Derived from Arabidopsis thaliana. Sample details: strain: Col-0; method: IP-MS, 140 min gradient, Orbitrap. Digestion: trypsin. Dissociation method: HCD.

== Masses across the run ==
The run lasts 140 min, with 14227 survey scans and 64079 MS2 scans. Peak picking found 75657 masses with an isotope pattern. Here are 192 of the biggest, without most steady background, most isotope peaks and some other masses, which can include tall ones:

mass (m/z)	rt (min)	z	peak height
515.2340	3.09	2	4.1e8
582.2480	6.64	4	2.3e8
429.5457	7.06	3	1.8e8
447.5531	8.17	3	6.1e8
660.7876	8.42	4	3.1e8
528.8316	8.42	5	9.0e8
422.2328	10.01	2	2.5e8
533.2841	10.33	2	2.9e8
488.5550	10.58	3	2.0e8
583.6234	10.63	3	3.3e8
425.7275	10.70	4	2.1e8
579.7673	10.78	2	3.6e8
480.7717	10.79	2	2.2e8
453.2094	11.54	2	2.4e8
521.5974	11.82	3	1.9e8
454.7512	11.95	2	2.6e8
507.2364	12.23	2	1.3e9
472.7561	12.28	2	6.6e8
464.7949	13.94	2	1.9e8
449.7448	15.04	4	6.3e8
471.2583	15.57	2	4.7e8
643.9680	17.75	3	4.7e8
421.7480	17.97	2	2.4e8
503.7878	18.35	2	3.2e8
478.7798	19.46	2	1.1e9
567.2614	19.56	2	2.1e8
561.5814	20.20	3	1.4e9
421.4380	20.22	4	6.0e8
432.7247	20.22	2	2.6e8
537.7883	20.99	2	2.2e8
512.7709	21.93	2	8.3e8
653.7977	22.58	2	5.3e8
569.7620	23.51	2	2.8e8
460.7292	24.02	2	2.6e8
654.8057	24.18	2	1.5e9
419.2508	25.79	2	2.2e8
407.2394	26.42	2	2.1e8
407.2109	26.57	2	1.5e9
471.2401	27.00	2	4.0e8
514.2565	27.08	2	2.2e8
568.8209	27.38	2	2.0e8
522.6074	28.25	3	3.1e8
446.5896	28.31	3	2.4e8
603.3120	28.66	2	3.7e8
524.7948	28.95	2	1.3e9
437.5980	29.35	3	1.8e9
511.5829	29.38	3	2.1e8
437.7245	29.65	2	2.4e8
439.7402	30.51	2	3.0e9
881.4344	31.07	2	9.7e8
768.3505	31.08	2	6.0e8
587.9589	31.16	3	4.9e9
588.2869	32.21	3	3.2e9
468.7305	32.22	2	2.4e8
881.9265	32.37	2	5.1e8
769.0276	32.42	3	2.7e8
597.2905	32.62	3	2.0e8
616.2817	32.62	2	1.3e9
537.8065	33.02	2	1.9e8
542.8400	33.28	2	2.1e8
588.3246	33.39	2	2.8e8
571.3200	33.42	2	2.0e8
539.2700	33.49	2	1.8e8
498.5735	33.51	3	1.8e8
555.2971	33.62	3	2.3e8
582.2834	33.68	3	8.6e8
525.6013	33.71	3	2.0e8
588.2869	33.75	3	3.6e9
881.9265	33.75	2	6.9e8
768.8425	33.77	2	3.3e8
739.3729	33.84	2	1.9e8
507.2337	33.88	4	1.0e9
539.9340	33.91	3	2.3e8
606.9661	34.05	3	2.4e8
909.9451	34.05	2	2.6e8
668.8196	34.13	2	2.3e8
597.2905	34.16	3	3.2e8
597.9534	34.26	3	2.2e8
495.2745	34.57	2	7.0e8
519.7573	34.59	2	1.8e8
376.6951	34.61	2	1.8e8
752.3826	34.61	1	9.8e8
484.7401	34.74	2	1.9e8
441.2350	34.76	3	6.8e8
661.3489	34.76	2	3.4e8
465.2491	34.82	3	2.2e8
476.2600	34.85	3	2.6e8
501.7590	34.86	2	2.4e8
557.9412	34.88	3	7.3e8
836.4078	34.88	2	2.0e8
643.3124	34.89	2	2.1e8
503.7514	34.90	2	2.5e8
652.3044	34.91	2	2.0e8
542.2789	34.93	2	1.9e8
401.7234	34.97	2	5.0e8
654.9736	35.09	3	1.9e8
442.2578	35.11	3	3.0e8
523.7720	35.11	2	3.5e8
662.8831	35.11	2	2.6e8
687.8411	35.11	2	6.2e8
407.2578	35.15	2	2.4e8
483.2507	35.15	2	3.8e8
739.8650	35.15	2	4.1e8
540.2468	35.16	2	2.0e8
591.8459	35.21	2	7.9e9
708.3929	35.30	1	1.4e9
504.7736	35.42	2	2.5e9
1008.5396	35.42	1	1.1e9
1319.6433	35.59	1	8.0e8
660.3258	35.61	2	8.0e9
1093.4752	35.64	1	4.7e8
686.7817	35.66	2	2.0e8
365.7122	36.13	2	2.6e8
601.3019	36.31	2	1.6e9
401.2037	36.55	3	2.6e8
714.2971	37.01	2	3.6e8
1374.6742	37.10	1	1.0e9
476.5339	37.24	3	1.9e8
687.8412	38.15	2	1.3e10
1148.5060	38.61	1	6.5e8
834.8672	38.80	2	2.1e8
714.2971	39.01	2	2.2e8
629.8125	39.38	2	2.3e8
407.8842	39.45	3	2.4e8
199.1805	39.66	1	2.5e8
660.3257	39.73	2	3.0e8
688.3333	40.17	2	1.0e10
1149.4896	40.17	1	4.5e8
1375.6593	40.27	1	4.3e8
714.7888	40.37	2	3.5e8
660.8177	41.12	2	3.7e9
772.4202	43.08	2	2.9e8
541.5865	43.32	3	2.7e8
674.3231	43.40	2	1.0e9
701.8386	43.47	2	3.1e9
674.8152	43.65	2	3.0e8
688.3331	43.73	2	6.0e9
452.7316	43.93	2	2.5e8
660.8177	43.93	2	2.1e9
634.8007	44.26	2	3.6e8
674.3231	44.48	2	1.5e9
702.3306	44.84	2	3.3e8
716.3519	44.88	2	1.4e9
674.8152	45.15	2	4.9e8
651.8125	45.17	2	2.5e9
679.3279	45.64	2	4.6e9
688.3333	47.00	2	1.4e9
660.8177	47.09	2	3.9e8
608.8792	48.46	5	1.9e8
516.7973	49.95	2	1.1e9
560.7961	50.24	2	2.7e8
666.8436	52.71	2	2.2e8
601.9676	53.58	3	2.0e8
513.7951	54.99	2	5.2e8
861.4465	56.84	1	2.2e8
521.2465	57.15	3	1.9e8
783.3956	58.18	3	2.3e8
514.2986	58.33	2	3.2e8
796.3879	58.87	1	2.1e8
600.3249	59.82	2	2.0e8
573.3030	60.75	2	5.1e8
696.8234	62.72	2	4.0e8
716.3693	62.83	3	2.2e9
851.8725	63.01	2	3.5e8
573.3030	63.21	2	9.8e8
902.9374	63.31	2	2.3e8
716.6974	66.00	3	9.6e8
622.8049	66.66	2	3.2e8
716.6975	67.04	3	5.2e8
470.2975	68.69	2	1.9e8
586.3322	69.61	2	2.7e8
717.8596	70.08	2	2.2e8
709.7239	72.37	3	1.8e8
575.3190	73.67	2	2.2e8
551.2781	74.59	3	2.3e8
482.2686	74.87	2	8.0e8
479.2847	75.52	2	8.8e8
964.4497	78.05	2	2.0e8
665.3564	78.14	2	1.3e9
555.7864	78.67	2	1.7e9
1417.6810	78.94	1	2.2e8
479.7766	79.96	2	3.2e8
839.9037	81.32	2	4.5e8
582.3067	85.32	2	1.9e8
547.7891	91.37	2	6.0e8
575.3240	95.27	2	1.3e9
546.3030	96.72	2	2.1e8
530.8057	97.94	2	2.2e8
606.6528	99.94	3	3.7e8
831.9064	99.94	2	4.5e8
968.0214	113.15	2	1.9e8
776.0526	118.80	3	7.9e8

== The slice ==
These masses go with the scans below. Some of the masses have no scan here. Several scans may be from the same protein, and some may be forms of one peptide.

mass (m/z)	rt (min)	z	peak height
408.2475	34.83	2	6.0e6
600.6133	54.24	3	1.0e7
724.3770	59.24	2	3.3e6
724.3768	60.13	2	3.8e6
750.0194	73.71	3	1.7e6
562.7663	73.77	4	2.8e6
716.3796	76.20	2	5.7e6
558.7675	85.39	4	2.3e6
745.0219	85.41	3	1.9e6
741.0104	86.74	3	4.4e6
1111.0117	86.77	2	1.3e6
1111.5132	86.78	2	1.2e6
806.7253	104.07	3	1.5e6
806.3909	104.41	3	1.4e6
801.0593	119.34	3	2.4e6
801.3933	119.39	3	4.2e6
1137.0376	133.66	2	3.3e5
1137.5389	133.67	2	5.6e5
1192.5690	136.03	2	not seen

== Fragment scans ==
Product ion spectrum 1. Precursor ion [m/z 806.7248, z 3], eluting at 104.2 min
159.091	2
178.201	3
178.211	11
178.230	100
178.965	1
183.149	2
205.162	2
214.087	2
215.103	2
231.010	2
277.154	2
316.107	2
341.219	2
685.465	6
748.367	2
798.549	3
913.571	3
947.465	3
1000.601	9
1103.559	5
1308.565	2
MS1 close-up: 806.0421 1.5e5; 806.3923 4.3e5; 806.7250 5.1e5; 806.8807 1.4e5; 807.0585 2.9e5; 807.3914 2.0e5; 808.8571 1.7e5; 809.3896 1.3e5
ID: C(+57.02)SEDM(+15.99)LSGASSYISDLPISLKK picked at isotope +1, 60%
Protein: DNA-directed RNA polymerase I subunit 1 (NRPA1, Q9SVY0), if the peptide is right
Peak assignments: y9 (1000.60); y6 (685.47); y8 (913.57); y7 (798.55)

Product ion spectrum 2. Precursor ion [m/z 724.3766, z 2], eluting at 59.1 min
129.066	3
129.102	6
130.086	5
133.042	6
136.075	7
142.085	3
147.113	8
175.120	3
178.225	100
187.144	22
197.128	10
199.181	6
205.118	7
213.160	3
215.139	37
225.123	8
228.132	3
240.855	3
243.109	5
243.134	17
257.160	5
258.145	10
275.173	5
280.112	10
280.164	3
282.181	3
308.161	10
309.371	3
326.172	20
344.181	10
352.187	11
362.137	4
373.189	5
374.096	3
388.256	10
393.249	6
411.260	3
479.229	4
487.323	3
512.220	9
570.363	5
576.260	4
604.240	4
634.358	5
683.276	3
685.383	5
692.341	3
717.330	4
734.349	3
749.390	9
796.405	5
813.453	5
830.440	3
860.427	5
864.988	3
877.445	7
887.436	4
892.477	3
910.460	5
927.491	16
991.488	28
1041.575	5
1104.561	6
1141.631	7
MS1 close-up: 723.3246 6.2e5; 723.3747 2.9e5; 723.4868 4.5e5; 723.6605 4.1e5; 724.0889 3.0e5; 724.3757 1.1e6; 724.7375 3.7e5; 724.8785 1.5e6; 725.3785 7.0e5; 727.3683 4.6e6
ID: ELTINQDM(+15.99)VLQK, 99%
Protein: DNA-directed RNA polymerase I subunit 1 (NRPA1, Q9SVY0)
Peak assignments: a2 (215.14); y8 (991.49); b3-H2O (326.17); b2 (243.13); y8-CH4SO (927.49); y2-NH3 (258.15); y3 (388.26); b3 (344.18); y6 (749.39); b2-H2O (225.12); y1 (147.11); y7 (877.45); y1-H2O (129.10); y5 (634.36); y1-NH3 (130.09); y5-CH4SO (570.36); y2 (275.17); y6-CH4SO (685.38); y2-H2O (257.16); y7-NH3 (860.43); internal DM(+15.99)V (362.14); y4 (487.32)

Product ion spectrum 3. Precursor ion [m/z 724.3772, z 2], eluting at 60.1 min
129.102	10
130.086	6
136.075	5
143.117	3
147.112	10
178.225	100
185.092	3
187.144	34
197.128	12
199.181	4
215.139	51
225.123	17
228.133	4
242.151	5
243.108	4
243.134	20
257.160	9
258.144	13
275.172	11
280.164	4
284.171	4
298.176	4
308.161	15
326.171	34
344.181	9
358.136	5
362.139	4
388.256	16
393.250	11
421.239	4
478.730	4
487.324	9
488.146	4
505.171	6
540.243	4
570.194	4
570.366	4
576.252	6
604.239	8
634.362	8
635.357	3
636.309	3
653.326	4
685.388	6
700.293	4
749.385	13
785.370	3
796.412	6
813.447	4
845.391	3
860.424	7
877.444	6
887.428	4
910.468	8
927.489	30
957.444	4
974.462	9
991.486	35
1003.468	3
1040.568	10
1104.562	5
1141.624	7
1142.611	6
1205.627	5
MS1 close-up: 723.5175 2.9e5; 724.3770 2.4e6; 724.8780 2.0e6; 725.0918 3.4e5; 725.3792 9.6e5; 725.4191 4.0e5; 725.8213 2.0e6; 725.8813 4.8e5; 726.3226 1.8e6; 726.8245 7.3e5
The same precursor as scan 2. Shared peaks include that scan's y1, y2, y3, y4, y5, y6, y7 and y8.
ID: ELTINQDM(+15.99)VLQK, 99%
Protein: DNA-directed RNA polymerase I subunit 1 (NRPA1, Q9SVY0)
Peak assignments: a2 (215.14); y8 (991.49); b3-H2O (326.17); y8-CH4SO (927.49); b2 (243.13); b2-H2O (225.12); y3 (388.26); y2-NH3 (258.14); y6 (749.39); y2 (275.17); y1 (147.11); y1-H2O (129.10); y9-CH4SO (1040.57); y4 (487.32); b3 (344.18); y2-H2O (257.16); y8-NH3 (974.46); y5 (634.36); y10-CH4SO (1141.62); y7-NH3 (860.42); y1-NH3 (130.09); y7 (877.44); internal NQDM(+15.99) (505.17); y6-CH4SO (685.39); y10 (1205.63); internal LQ (242.15); internal NQD (358.14); y9 (1104.56); internal DM(+15.99)V (362.14); internal NQ (243.11); internal IN (228.13); y7-CH4SO (813.45)

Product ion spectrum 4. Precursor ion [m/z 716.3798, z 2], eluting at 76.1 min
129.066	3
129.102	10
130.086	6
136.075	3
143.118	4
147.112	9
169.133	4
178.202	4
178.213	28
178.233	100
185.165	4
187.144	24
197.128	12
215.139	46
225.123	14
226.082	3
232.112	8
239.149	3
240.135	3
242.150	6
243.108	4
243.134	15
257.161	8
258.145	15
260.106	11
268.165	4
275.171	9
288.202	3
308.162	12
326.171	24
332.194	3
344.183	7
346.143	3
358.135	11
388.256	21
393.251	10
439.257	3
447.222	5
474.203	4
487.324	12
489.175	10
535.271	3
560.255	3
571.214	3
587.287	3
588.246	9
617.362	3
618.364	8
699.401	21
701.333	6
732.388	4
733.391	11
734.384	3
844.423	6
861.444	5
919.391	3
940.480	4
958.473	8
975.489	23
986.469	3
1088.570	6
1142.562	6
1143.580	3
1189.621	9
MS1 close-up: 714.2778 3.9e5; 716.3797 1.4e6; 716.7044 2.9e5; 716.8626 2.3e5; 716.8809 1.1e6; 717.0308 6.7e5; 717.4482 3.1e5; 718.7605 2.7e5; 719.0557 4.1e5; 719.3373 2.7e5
Against scan 2, the neutral mass is about 15.99 Da lighter. Shared peaks include that scan's b2, b3, y1, y2, y3 and y4. Shifted by that mass: scan 2's y5 to 618.36, y6 to 733.39, y7 to 861.44, y8 to 975.49.
ID: ELTINQDMVLQK, 99%
Protein: DNA-directed RNA polymerase I subunit 1 (NRPA1, Q9SVY0)
Peak assignments: a2 (215.14); b3-H2O (326.17); y8 (975.49); y3 (388.26); b2 (243.13); y2-NH3 (258.15); b2-H2O (225.12); y4 (487.32); y6 (733.39); internal NQD (358.14); y1-H2O (129.10); internal NQDM (489.18); y2 (275.17); y10 (1189.62); y1 (147.11); y2-H2O (257.16); y5 (618.36); y8-NH3 (958.47); b3 (344.18); y9 (1088.57); y1-NH3 (130.09); y7-NH3 (844.42); y7 (861.44); internal QDMV (474.20); internal DMV (346.14); b4-H2O (439.26)

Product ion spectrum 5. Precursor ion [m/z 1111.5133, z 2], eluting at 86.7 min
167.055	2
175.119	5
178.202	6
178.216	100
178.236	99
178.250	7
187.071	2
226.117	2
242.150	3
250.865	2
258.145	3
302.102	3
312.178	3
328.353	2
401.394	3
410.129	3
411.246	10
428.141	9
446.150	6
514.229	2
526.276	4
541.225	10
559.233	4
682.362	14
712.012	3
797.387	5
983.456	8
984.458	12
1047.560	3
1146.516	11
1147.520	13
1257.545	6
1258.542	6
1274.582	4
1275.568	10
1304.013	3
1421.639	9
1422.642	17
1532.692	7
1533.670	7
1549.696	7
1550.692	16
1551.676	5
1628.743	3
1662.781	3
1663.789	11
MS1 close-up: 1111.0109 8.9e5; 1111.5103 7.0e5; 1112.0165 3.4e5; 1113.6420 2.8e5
ID: DADGSIIQFQYGEDGVDVHR picked at isotope +1, 99%
Protein: DNA-directed RNA polymerase I subunit 1 (NRPA1, Q9SVY0)
Peak assignments: y12 13C (1422.64); y13 13C (1550.69); y6 (682.36); y10 13C (1147.52); y9 13C (984.46); y14 13C (1663.79); y10 (1146.52); y3 (411.25); b6-H2O (541.23); b5-H2O (428.14); y12 (1421.64); y9 (983.46); y13 (1549.70); y13-NH3 (1532.69); y11-NH3 13C (1258.54); b5 (446.15); y11-NH3 (1257.55); y1 (175.12); y7 (797.39); y4 (526.28); y11 (1274.58); b6 (559.23); b3 (302.10); y14 (1662.78); y2 (312.18); internal GSI (258.15); b2 (187.07)

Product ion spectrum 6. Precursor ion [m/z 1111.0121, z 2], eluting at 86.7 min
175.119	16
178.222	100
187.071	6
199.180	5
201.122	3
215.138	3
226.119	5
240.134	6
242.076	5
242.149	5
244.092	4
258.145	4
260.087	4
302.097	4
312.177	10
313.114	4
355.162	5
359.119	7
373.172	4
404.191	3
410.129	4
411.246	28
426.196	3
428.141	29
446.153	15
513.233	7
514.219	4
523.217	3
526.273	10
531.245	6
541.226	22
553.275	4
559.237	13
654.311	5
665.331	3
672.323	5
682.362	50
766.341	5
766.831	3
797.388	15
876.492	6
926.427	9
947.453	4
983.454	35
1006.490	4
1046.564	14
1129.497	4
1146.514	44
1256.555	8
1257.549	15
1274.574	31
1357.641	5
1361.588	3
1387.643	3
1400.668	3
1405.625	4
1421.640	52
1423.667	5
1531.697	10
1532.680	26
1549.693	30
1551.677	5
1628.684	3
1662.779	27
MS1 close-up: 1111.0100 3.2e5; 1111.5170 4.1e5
ID: DADGSIIQFQYGEDGVDVHR, 99%
Protein: DNA-directed RNA polymerase I subunit 1 (NRPA1, Q9SVY0)
Peak assignments: y12 (1421.64); y6 (682.36); y10 (1146.51); y9 (983.45); y11 (1274.57); y13 (1549.69); b5-H2O (428.14); y3 (411.25); y14 (1662.78); y13-NH3 (1532.68); b6-H2O (541.23); y1 (175.12); b5 (446.15); y7 (797.39); y11-NH3 (1257.55); b6 (559.24); y2 (312.18); y13-H2O (1531.70); y4 (526.27); y8 (926.43); y11-H2O (1256.56); b4 (359.12); b2 (187.07); internal GSI-H2O (240.13); b7 (672.32); internal DGS-H2O (242.08); y13-H2O²⁺ (766.34); internal IQ (242.15); b7-H2O (654.31); internal ADG (244.09); internal DGS (260.09); b3 (302.10); b9 (947.45); internal GSI (258.15); internal DGSI (373.17); y10-NH3 (1129.50); internal QFQ (404.19); internal SI (201.12); y6-NH3 (665.33)

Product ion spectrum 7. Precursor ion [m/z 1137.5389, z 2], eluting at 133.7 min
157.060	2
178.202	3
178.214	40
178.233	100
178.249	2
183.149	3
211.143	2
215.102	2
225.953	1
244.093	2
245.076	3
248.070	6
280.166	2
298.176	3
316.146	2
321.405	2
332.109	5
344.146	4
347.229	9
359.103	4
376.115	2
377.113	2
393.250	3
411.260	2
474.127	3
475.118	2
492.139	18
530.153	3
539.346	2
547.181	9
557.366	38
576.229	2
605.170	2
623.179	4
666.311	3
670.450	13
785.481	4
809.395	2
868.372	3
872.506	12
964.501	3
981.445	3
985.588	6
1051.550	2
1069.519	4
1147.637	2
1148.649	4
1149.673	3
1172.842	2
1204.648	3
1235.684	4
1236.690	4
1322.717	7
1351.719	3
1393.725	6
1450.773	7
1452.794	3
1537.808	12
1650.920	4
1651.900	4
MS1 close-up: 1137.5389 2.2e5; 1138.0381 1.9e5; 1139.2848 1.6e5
ID: C(+57.02)SEDMLSGASSYISDLPISLK picked at isotope +1, 99%
Protein: DNA-directed RNA polymerase I subunit 1 (NRPA1, Q9SVY0)
Peak assignments: y5 (557.37); b4 (492.14); y6 (670.45); y15 (1537.81); y8 (872.51); y3 (347.23); y12 (1322.72); y14 (1450.77); y9 (985.59); b2 (248.07); internal SED (332.11); y11 13C (1236.69); y10 (1148.65); b3-H2O (359.10); y7 (785.48); y11 (1235.68); b5 (623.18); internal PIS (298.18); b4-H2O (474.13); b3 (377.11); b5-H2O (605.17); internal LPIS (411.26); internal PIS-H2O (280.17); internal EDM (376.12)

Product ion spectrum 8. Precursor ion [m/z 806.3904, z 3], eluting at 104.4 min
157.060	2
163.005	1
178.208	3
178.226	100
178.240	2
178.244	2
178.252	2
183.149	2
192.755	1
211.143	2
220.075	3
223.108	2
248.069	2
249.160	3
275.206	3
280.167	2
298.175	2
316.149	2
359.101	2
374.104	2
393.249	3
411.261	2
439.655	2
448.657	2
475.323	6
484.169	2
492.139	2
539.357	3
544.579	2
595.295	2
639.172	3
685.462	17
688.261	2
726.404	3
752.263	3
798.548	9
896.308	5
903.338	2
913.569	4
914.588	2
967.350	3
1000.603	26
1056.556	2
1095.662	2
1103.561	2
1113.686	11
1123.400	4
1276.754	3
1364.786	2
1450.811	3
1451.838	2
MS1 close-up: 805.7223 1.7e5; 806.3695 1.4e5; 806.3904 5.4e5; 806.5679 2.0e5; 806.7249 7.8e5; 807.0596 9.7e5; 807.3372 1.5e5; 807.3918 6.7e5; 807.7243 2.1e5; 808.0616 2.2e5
ID: C(+57.02)SEDM(+15.99)LSGASSYISDLPISLKK, 99%
Protein: DNA-directed RNA polymerase I subunit 1 (NRPA1, Q9SVY0)
Peak assignments: y9 (1000.60); y6 (685.46); y10 (1113.69); y7 (798.55); y4 (475.32); b8 (896.31); y8 (913.57); b11-H2O (1123.40); b6 (752.26); b9 (967.35); a2 (220.08); y11 (1276.75); y13 (1450.81); b5 (639.17); internal PISLK (539.36); y2 (275.21); internal PIS-H2O (280.17); b4 (492.14); b6-CH4SO (688.26); internal ISD (316.15); b2 (248.07); internal LPIS (411.26); internal PIS (298.18); y10-H2O (1095.66); b3-H2O (359.10)

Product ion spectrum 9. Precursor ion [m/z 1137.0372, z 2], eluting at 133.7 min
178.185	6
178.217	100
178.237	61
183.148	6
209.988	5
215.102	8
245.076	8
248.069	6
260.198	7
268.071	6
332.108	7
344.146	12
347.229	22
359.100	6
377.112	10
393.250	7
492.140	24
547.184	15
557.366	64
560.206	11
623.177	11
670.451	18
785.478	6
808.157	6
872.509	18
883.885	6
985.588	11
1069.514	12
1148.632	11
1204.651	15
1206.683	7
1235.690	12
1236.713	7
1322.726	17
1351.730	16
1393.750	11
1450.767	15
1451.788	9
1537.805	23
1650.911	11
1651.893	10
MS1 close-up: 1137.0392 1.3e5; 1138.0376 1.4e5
ID: C(+57.02)SEDMLSGASSYISDLPISLK, 99%
Protein: DNA-directed RNA polymerase I subunit 1 (NRPA1, Q9SVY0)
Peak assignments: y5 (557.37); b4 (492.14); y15 (1537.81); y3 (347.23); y6 (670.45); y8 (872.51); y12 (1322.73); y14 (1450.77); y11 (1235.69); y16 (1650.91); b5 (623.18); y13 (1393.75); y9 (985.59); b3 (377.11); internal ED (245.08); internal SED (332.11); y2 (260.20); b3-H2O (359.10); y7 (785.48); b2 (248.07)

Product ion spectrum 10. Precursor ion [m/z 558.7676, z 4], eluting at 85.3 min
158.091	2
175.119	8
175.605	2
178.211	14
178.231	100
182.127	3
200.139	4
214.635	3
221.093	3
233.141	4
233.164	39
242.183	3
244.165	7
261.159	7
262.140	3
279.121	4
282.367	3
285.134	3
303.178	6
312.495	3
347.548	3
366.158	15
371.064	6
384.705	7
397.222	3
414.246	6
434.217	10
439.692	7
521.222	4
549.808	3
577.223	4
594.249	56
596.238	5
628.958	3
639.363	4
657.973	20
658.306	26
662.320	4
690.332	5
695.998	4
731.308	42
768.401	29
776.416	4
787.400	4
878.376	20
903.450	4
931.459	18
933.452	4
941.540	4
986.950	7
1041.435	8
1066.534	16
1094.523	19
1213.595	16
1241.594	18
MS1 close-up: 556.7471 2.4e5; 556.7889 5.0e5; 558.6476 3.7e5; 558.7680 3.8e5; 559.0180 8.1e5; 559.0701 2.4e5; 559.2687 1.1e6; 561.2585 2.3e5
ID: FLSGLRPQEYYFHC(+57.02)MAGR, 99%
Protein: DNA-directed RNA polymerase I subunit 1 (NRPA1, Q9SVY0)
Peak assignments: y5 (594.25); y6 (731.31); a2 (233.16); y16³⁺ 13C (658.31); y16³⁺ (657.97); y7 (878.38); y6²⁺ (366.16); y4 (434.22); y1 (175.12); y8 (1041.44); b2 (261.16); y7²⁺ (439.69); y3 (303.18); internal SGLR (414.25); y8²⁺ (521.22); y5-NH3 (577.22); y15³⁺ (628.96); y1-NH3 (158.09)

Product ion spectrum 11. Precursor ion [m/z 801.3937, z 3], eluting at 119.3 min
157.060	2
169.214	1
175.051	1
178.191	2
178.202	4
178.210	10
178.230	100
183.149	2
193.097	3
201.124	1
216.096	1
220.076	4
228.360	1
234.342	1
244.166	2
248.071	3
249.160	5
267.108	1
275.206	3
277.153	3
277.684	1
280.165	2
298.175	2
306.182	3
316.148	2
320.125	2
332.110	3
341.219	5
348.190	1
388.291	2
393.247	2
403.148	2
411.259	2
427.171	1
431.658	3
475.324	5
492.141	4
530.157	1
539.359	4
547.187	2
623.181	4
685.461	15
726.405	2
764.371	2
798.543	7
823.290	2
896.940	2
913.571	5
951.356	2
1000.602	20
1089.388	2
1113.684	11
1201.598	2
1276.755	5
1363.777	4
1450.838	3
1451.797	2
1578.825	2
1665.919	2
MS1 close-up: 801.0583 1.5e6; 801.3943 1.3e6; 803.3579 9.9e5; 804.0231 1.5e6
ID: C(+57.02)SEDMLSGASSYISDLPISLKK picked at isotope +1, 99%
Protein: DNA-directed RNA polymerase I subunit 1 (NRPA1, Q9SVY0)
Peak assignments: y9 (1000.60); y6 (685.46); y10 (1113.68); y7 (798.54); y4 (475.32); y8 (913.57); y11 (1276.76); b4 (492.14); a2 (220.08); y12 (1363.78); b5 (623.18); internal PISLK (539.36); y2 (275.21); b2 (248.07); internal SED (332.11); y13 (1450.84); internal PIS (298.18); internal ISD (316.15); y16 (1665.92); internal LPIS (411.26); b7 (823.29); y3 (388.29); b9 (951.36); internal PIS-H2O (280.17); internal SGA (216.10)

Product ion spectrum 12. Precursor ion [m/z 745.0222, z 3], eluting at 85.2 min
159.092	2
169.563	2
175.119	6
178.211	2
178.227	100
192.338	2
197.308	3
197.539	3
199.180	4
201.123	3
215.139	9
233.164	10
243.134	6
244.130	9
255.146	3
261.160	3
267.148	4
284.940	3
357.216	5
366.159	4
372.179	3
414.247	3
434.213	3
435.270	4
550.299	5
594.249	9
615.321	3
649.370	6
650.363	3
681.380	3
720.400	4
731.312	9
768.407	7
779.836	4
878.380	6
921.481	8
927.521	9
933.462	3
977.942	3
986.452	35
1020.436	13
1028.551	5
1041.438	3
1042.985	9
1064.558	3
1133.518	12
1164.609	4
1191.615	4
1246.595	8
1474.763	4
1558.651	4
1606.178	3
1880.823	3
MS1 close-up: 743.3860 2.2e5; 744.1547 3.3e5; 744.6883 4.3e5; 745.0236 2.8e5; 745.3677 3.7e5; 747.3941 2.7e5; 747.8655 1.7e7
ID: FLSGLRPQEYYFHC(+57.02)MAGR picked at isotope +1, 99%
Protein: DNA-directed RNA polymerase I subunit 1 (NRPA1, Q9SVY0)
Peak assignments: y16²⁺ (986.45); a2 (233.16); y6 (731.31); y5 (594.25); y17²⁺ (1042.99); y7 (878.38); y1 (175.12); b9 (1028.55); y6²⁺ (366.16); b10 (1191.62); y12 (1558.65); y12²⁺ (779.84); y8 (1041.44); y16-NH3²⁺ (977.94); y4 (434.21); internal SGLR (414.25); b2 (261.16)

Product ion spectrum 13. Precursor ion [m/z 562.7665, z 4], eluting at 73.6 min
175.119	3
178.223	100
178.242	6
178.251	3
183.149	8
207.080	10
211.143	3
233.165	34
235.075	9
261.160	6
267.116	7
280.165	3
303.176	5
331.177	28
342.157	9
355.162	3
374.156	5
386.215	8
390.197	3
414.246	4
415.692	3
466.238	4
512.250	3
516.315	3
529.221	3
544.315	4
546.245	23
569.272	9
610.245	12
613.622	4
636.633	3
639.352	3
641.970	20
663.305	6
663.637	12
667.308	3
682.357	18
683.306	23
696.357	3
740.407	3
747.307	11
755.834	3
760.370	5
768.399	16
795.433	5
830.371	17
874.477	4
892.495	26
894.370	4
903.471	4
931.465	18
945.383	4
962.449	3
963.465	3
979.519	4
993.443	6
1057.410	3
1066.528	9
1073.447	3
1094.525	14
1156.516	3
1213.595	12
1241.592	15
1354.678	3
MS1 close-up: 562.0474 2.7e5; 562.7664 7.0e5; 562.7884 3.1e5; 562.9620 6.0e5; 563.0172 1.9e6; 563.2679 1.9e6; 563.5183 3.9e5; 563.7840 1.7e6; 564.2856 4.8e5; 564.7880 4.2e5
Compared with scan 10, the neutral mass is about 16.00 Da heavier. Shared peaks include that scan's b2, y1 and y3. Moved by the same mass, divided by the ion's charge: that scan's y5 to 610.25, y6 to 747.31, y6²⁺ to 374.16, y7 to 894.37, y8²⁺ to 529.22.
ID: FLSGLRPQEYYFHC(+57.02)M(+15.99)AGR, 90%
Protein: DNA-directed RNA polymerase I subunit 1 (NRPA1, Q9SVY0)
Peak assignments: a2 (233.17); y5-CH4SO (546.25); y6-CH4SO (683.31); y7-CH4SO (830.37); y5 (610.25); y16³⁺ 13C (663.64); y6 (747.31); y6-CH4SO²⁺ (342.16); y4-CH4SO (386.22); y16³⁺ (663.31); b2 (261.16); y8-CH4SO (993.44); y6²⁺ (374.16); y3 (303.18); y7 (894.37); y8²⁺ (529.22); y1 (175.12); b11 (1354.68)

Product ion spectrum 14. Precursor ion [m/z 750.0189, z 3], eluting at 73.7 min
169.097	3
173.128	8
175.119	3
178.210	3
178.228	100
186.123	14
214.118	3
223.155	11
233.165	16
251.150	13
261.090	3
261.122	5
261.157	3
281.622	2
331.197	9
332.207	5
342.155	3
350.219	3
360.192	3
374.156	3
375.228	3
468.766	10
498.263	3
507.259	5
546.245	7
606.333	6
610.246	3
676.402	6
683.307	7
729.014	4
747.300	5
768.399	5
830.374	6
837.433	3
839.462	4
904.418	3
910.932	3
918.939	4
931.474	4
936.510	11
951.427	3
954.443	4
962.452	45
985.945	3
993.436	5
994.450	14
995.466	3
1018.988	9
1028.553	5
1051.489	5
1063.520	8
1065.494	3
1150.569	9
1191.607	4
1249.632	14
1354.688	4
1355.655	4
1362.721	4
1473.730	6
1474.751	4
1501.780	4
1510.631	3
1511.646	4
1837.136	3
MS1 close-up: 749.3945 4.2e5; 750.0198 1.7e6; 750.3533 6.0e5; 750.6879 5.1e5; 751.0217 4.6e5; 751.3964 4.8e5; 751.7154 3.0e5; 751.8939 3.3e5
Same neutral mass as scan 13, in a different charge state and at about the same time. The peaks in common include scan 13's b2, b11, y1, y5, y6 and y6²⁺.
ID: FLSGLRPQEYYFHC(+57.02)M(+15.99)AGR, 90%
Protein: DNA-directed RNA polymerase I subunit 1 (NRPA1, Q9SVY0)
Peak assignments: y16-CH4SO²⁺ (962.45); a2 (233.17); y16²⁺ (994.45); y6-CH4SO (683.31); y5-CH4SO (546.25); y7-CH4SO (830.37); b9 (1028.55); y6 (747.30); y8-CH4SO (993.44); b10 (1191.61); b11 (1354.69); y6²⁺ (374.16); y6-CH4SO²⁺ (342.16); y1 (175.12); b2 (261.16); y16-NH3²⁺ (985.95); y5 (610.25)
Apparently also in the isolation window: HLVSPEAIDYLDK (2+), giving b2 (251.15); b3 (350.22); y7 (837.43); y10 (1150.57); y11 (1249.63); y12 (1362.72)

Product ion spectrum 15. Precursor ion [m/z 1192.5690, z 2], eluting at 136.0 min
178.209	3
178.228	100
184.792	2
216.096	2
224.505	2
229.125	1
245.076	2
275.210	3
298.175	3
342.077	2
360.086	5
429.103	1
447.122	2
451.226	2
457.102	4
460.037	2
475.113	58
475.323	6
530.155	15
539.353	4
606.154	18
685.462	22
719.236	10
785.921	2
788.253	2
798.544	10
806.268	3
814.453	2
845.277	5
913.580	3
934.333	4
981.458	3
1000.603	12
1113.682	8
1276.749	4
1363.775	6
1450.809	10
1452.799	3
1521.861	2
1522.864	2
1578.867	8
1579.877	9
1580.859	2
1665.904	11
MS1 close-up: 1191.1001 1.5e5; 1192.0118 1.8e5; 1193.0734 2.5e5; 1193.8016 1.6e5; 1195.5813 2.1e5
Compared with scan 8, this peptide measures about 33.03 Da lighter. Recurring here: scan 8's y4, y6, y7, y8, y9, y10, y11 and y13. Shifted by that mass: that scan's b5 to 606.15, b6 to 719.24, b9 to 934.33.
ID: C(+39.99)SEDMLSGASSYISDLPISLKK, 70%
Protein: DNA-directed RNA polymerase I subunit 1 (NRPA1, Q9SVY0), if the peptide is right
Peak assignments: b4 (475.11); y6 (685.46); b5 (606.15); y9 (1000.60); y16 (1665.90); y7 (798.54); y13 (1450.81); b6 (719.24); y15 13C (1579.88); y10 (1113.68); y15 (1578.87); y4 (475.32); y12 (1363.78); b3 (360.09); b8-H2O (845.28); y11 (1276.75); internal PISLK (539.35); b4-H2O (457.10); b9 (934.33); b7 (806.27); internal PIS (298.18); y2 (275.21); y8 (913.58); y14 13C (1522.86); internal ED (245.08); b7-H2O (788.25); y14 (1521.86); b3-H2O (342.08); internal SGA (216.10)

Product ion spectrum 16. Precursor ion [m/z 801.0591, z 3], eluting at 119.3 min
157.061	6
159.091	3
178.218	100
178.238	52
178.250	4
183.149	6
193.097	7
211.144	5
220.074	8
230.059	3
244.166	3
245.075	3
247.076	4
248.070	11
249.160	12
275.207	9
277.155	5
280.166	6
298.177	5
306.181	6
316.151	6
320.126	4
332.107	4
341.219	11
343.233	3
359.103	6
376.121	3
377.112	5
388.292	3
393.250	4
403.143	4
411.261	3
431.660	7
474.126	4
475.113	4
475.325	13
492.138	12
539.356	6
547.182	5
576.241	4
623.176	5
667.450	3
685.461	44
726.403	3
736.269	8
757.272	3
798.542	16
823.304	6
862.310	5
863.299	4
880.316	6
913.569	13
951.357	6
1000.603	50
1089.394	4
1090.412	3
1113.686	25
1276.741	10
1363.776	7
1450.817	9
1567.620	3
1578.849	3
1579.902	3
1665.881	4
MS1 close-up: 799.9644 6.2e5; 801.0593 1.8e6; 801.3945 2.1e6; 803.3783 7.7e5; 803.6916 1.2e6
Relative to scan 8, this peptide measures about 15.99 Da lighter. The peaks in common include that scan's y4, y6, y7, y8, y9, y10, y11 and y13. Moved by the same mass: scan 8's b5 to 623.18, b6 to 736.27, b8 to 880.32, b9 to 951.36.
ID: C(+57.02)SEDMLSGASSYISDLPISLKK, 99%
Protein: DNA-directed RNA polymerase I subunit 1 (NRPA1, Q9SVY0)
Peak assignments: y9 (1000.60); y6 (685.46); y10 (1113.69); y7 (798.54); y4 (475.33); y8 (913.57); internal YI-CO (249.16); b4 (492.14); b2 (248.07); y11 (1276.74); y13 (1450.82); y2 (275.21); b6 (736.27); a2 (220.07); y12 (1363.78); internal PISLK (539.36); b9 (951.36); b8 (880.32); b3-H2O (359.10); internal LP-CO (183.15); internal PIS-H2O (280.17); b7 (823.30); internal ISD (316.15); internal YI (277.16); b3 (377.11); b8-H2O (862.31); internal LP (211.14); b5 (623.18); internal PIS (298.18); internal SED (332.11); y16 (1665.88); b4-H2O (474.13); internal DM (247.08); y15 (1578.85); y3 (388.29); y6-H2O (667.45); internal ED (245.08); b2-H2O (230.06); internal LPIS (411.26); y6²⁺ (343.23)

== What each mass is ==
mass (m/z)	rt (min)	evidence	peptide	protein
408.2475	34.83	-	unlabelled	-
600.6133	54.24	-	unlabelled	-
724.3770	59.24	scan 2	ELTINQDM(+15.99)VLQK	NRPA1
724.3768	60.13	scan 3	ELTINQDM(+15.99)VLQK	NRPA1
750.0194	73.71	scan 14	FLSGLRPQEYYFHC(+57.02)M(+15.99)AGR	NRPA1
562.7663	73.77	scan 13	FLSGLRPQEYYFHC(+57.02)M(+15.99)AGR	NRPA1
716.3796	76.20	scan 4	ELTINQDMVLQK	NRPA1
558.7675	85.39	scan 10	FLSGLRPQEYYFHC(+57.02)MAGR	NRPA1
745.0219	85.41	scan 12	FLSGLRPQEYYFHC(+57.02)MAGR picked at isotope +1	NRPA1
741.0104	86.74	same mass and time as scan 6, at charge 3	DADGSIIQFQYGEDGVDVHR	NRPA1
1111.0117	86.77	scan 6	DADGSIIQFQYGEDGVDVHR	NRPA1
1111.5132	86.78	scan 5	DADGSIIQFQYGEDGVDVHR picked at isotope +1	NRPA1
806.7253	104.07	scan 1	C(+57.02)SEDM(+15.99)LSGASSYISDLPISLKK picked at isotope +1 (uncertain)	NRPA1, if the peptide is right
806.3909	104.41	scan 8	C(+57.02)SEDM(+15.99)LSGASSYISDLPISLKK	NRPA1
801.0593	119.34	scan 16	C(+57.02)SEDMLSGASSYISDLPISLKK	NRPA1
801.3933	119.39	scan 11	C(+57.02)SEDMLSGASSYISDLPISLKK picked at isotope +1	NRPA1
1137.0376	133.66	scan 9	C(+57.02)SEDMLSGASSYISDLPISLK	NRPA1
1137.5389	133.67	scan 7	C(+57.02)SEDMLSGASSYISDLPISLK picked at isotope +1	NRPA1
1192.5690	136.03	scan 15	C(+39.99)SEDMLSGASSYISDLPISLKK (uncertain)	NRPA1, if the peptide is right

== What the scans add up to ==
- Scans 2, 3, 4, 5, 6, 7, 8, 9, 10, 11, 12, 13, 14 and 16: 5 peptides of DNA-directed RNA polymerase I subunit 1 (NRPA1, Q9SVY0). These scans cover residues 999-1016, 1053-1072 and 1081-1114 of its 1670 residues. Scans 1 and 15 may belong here too.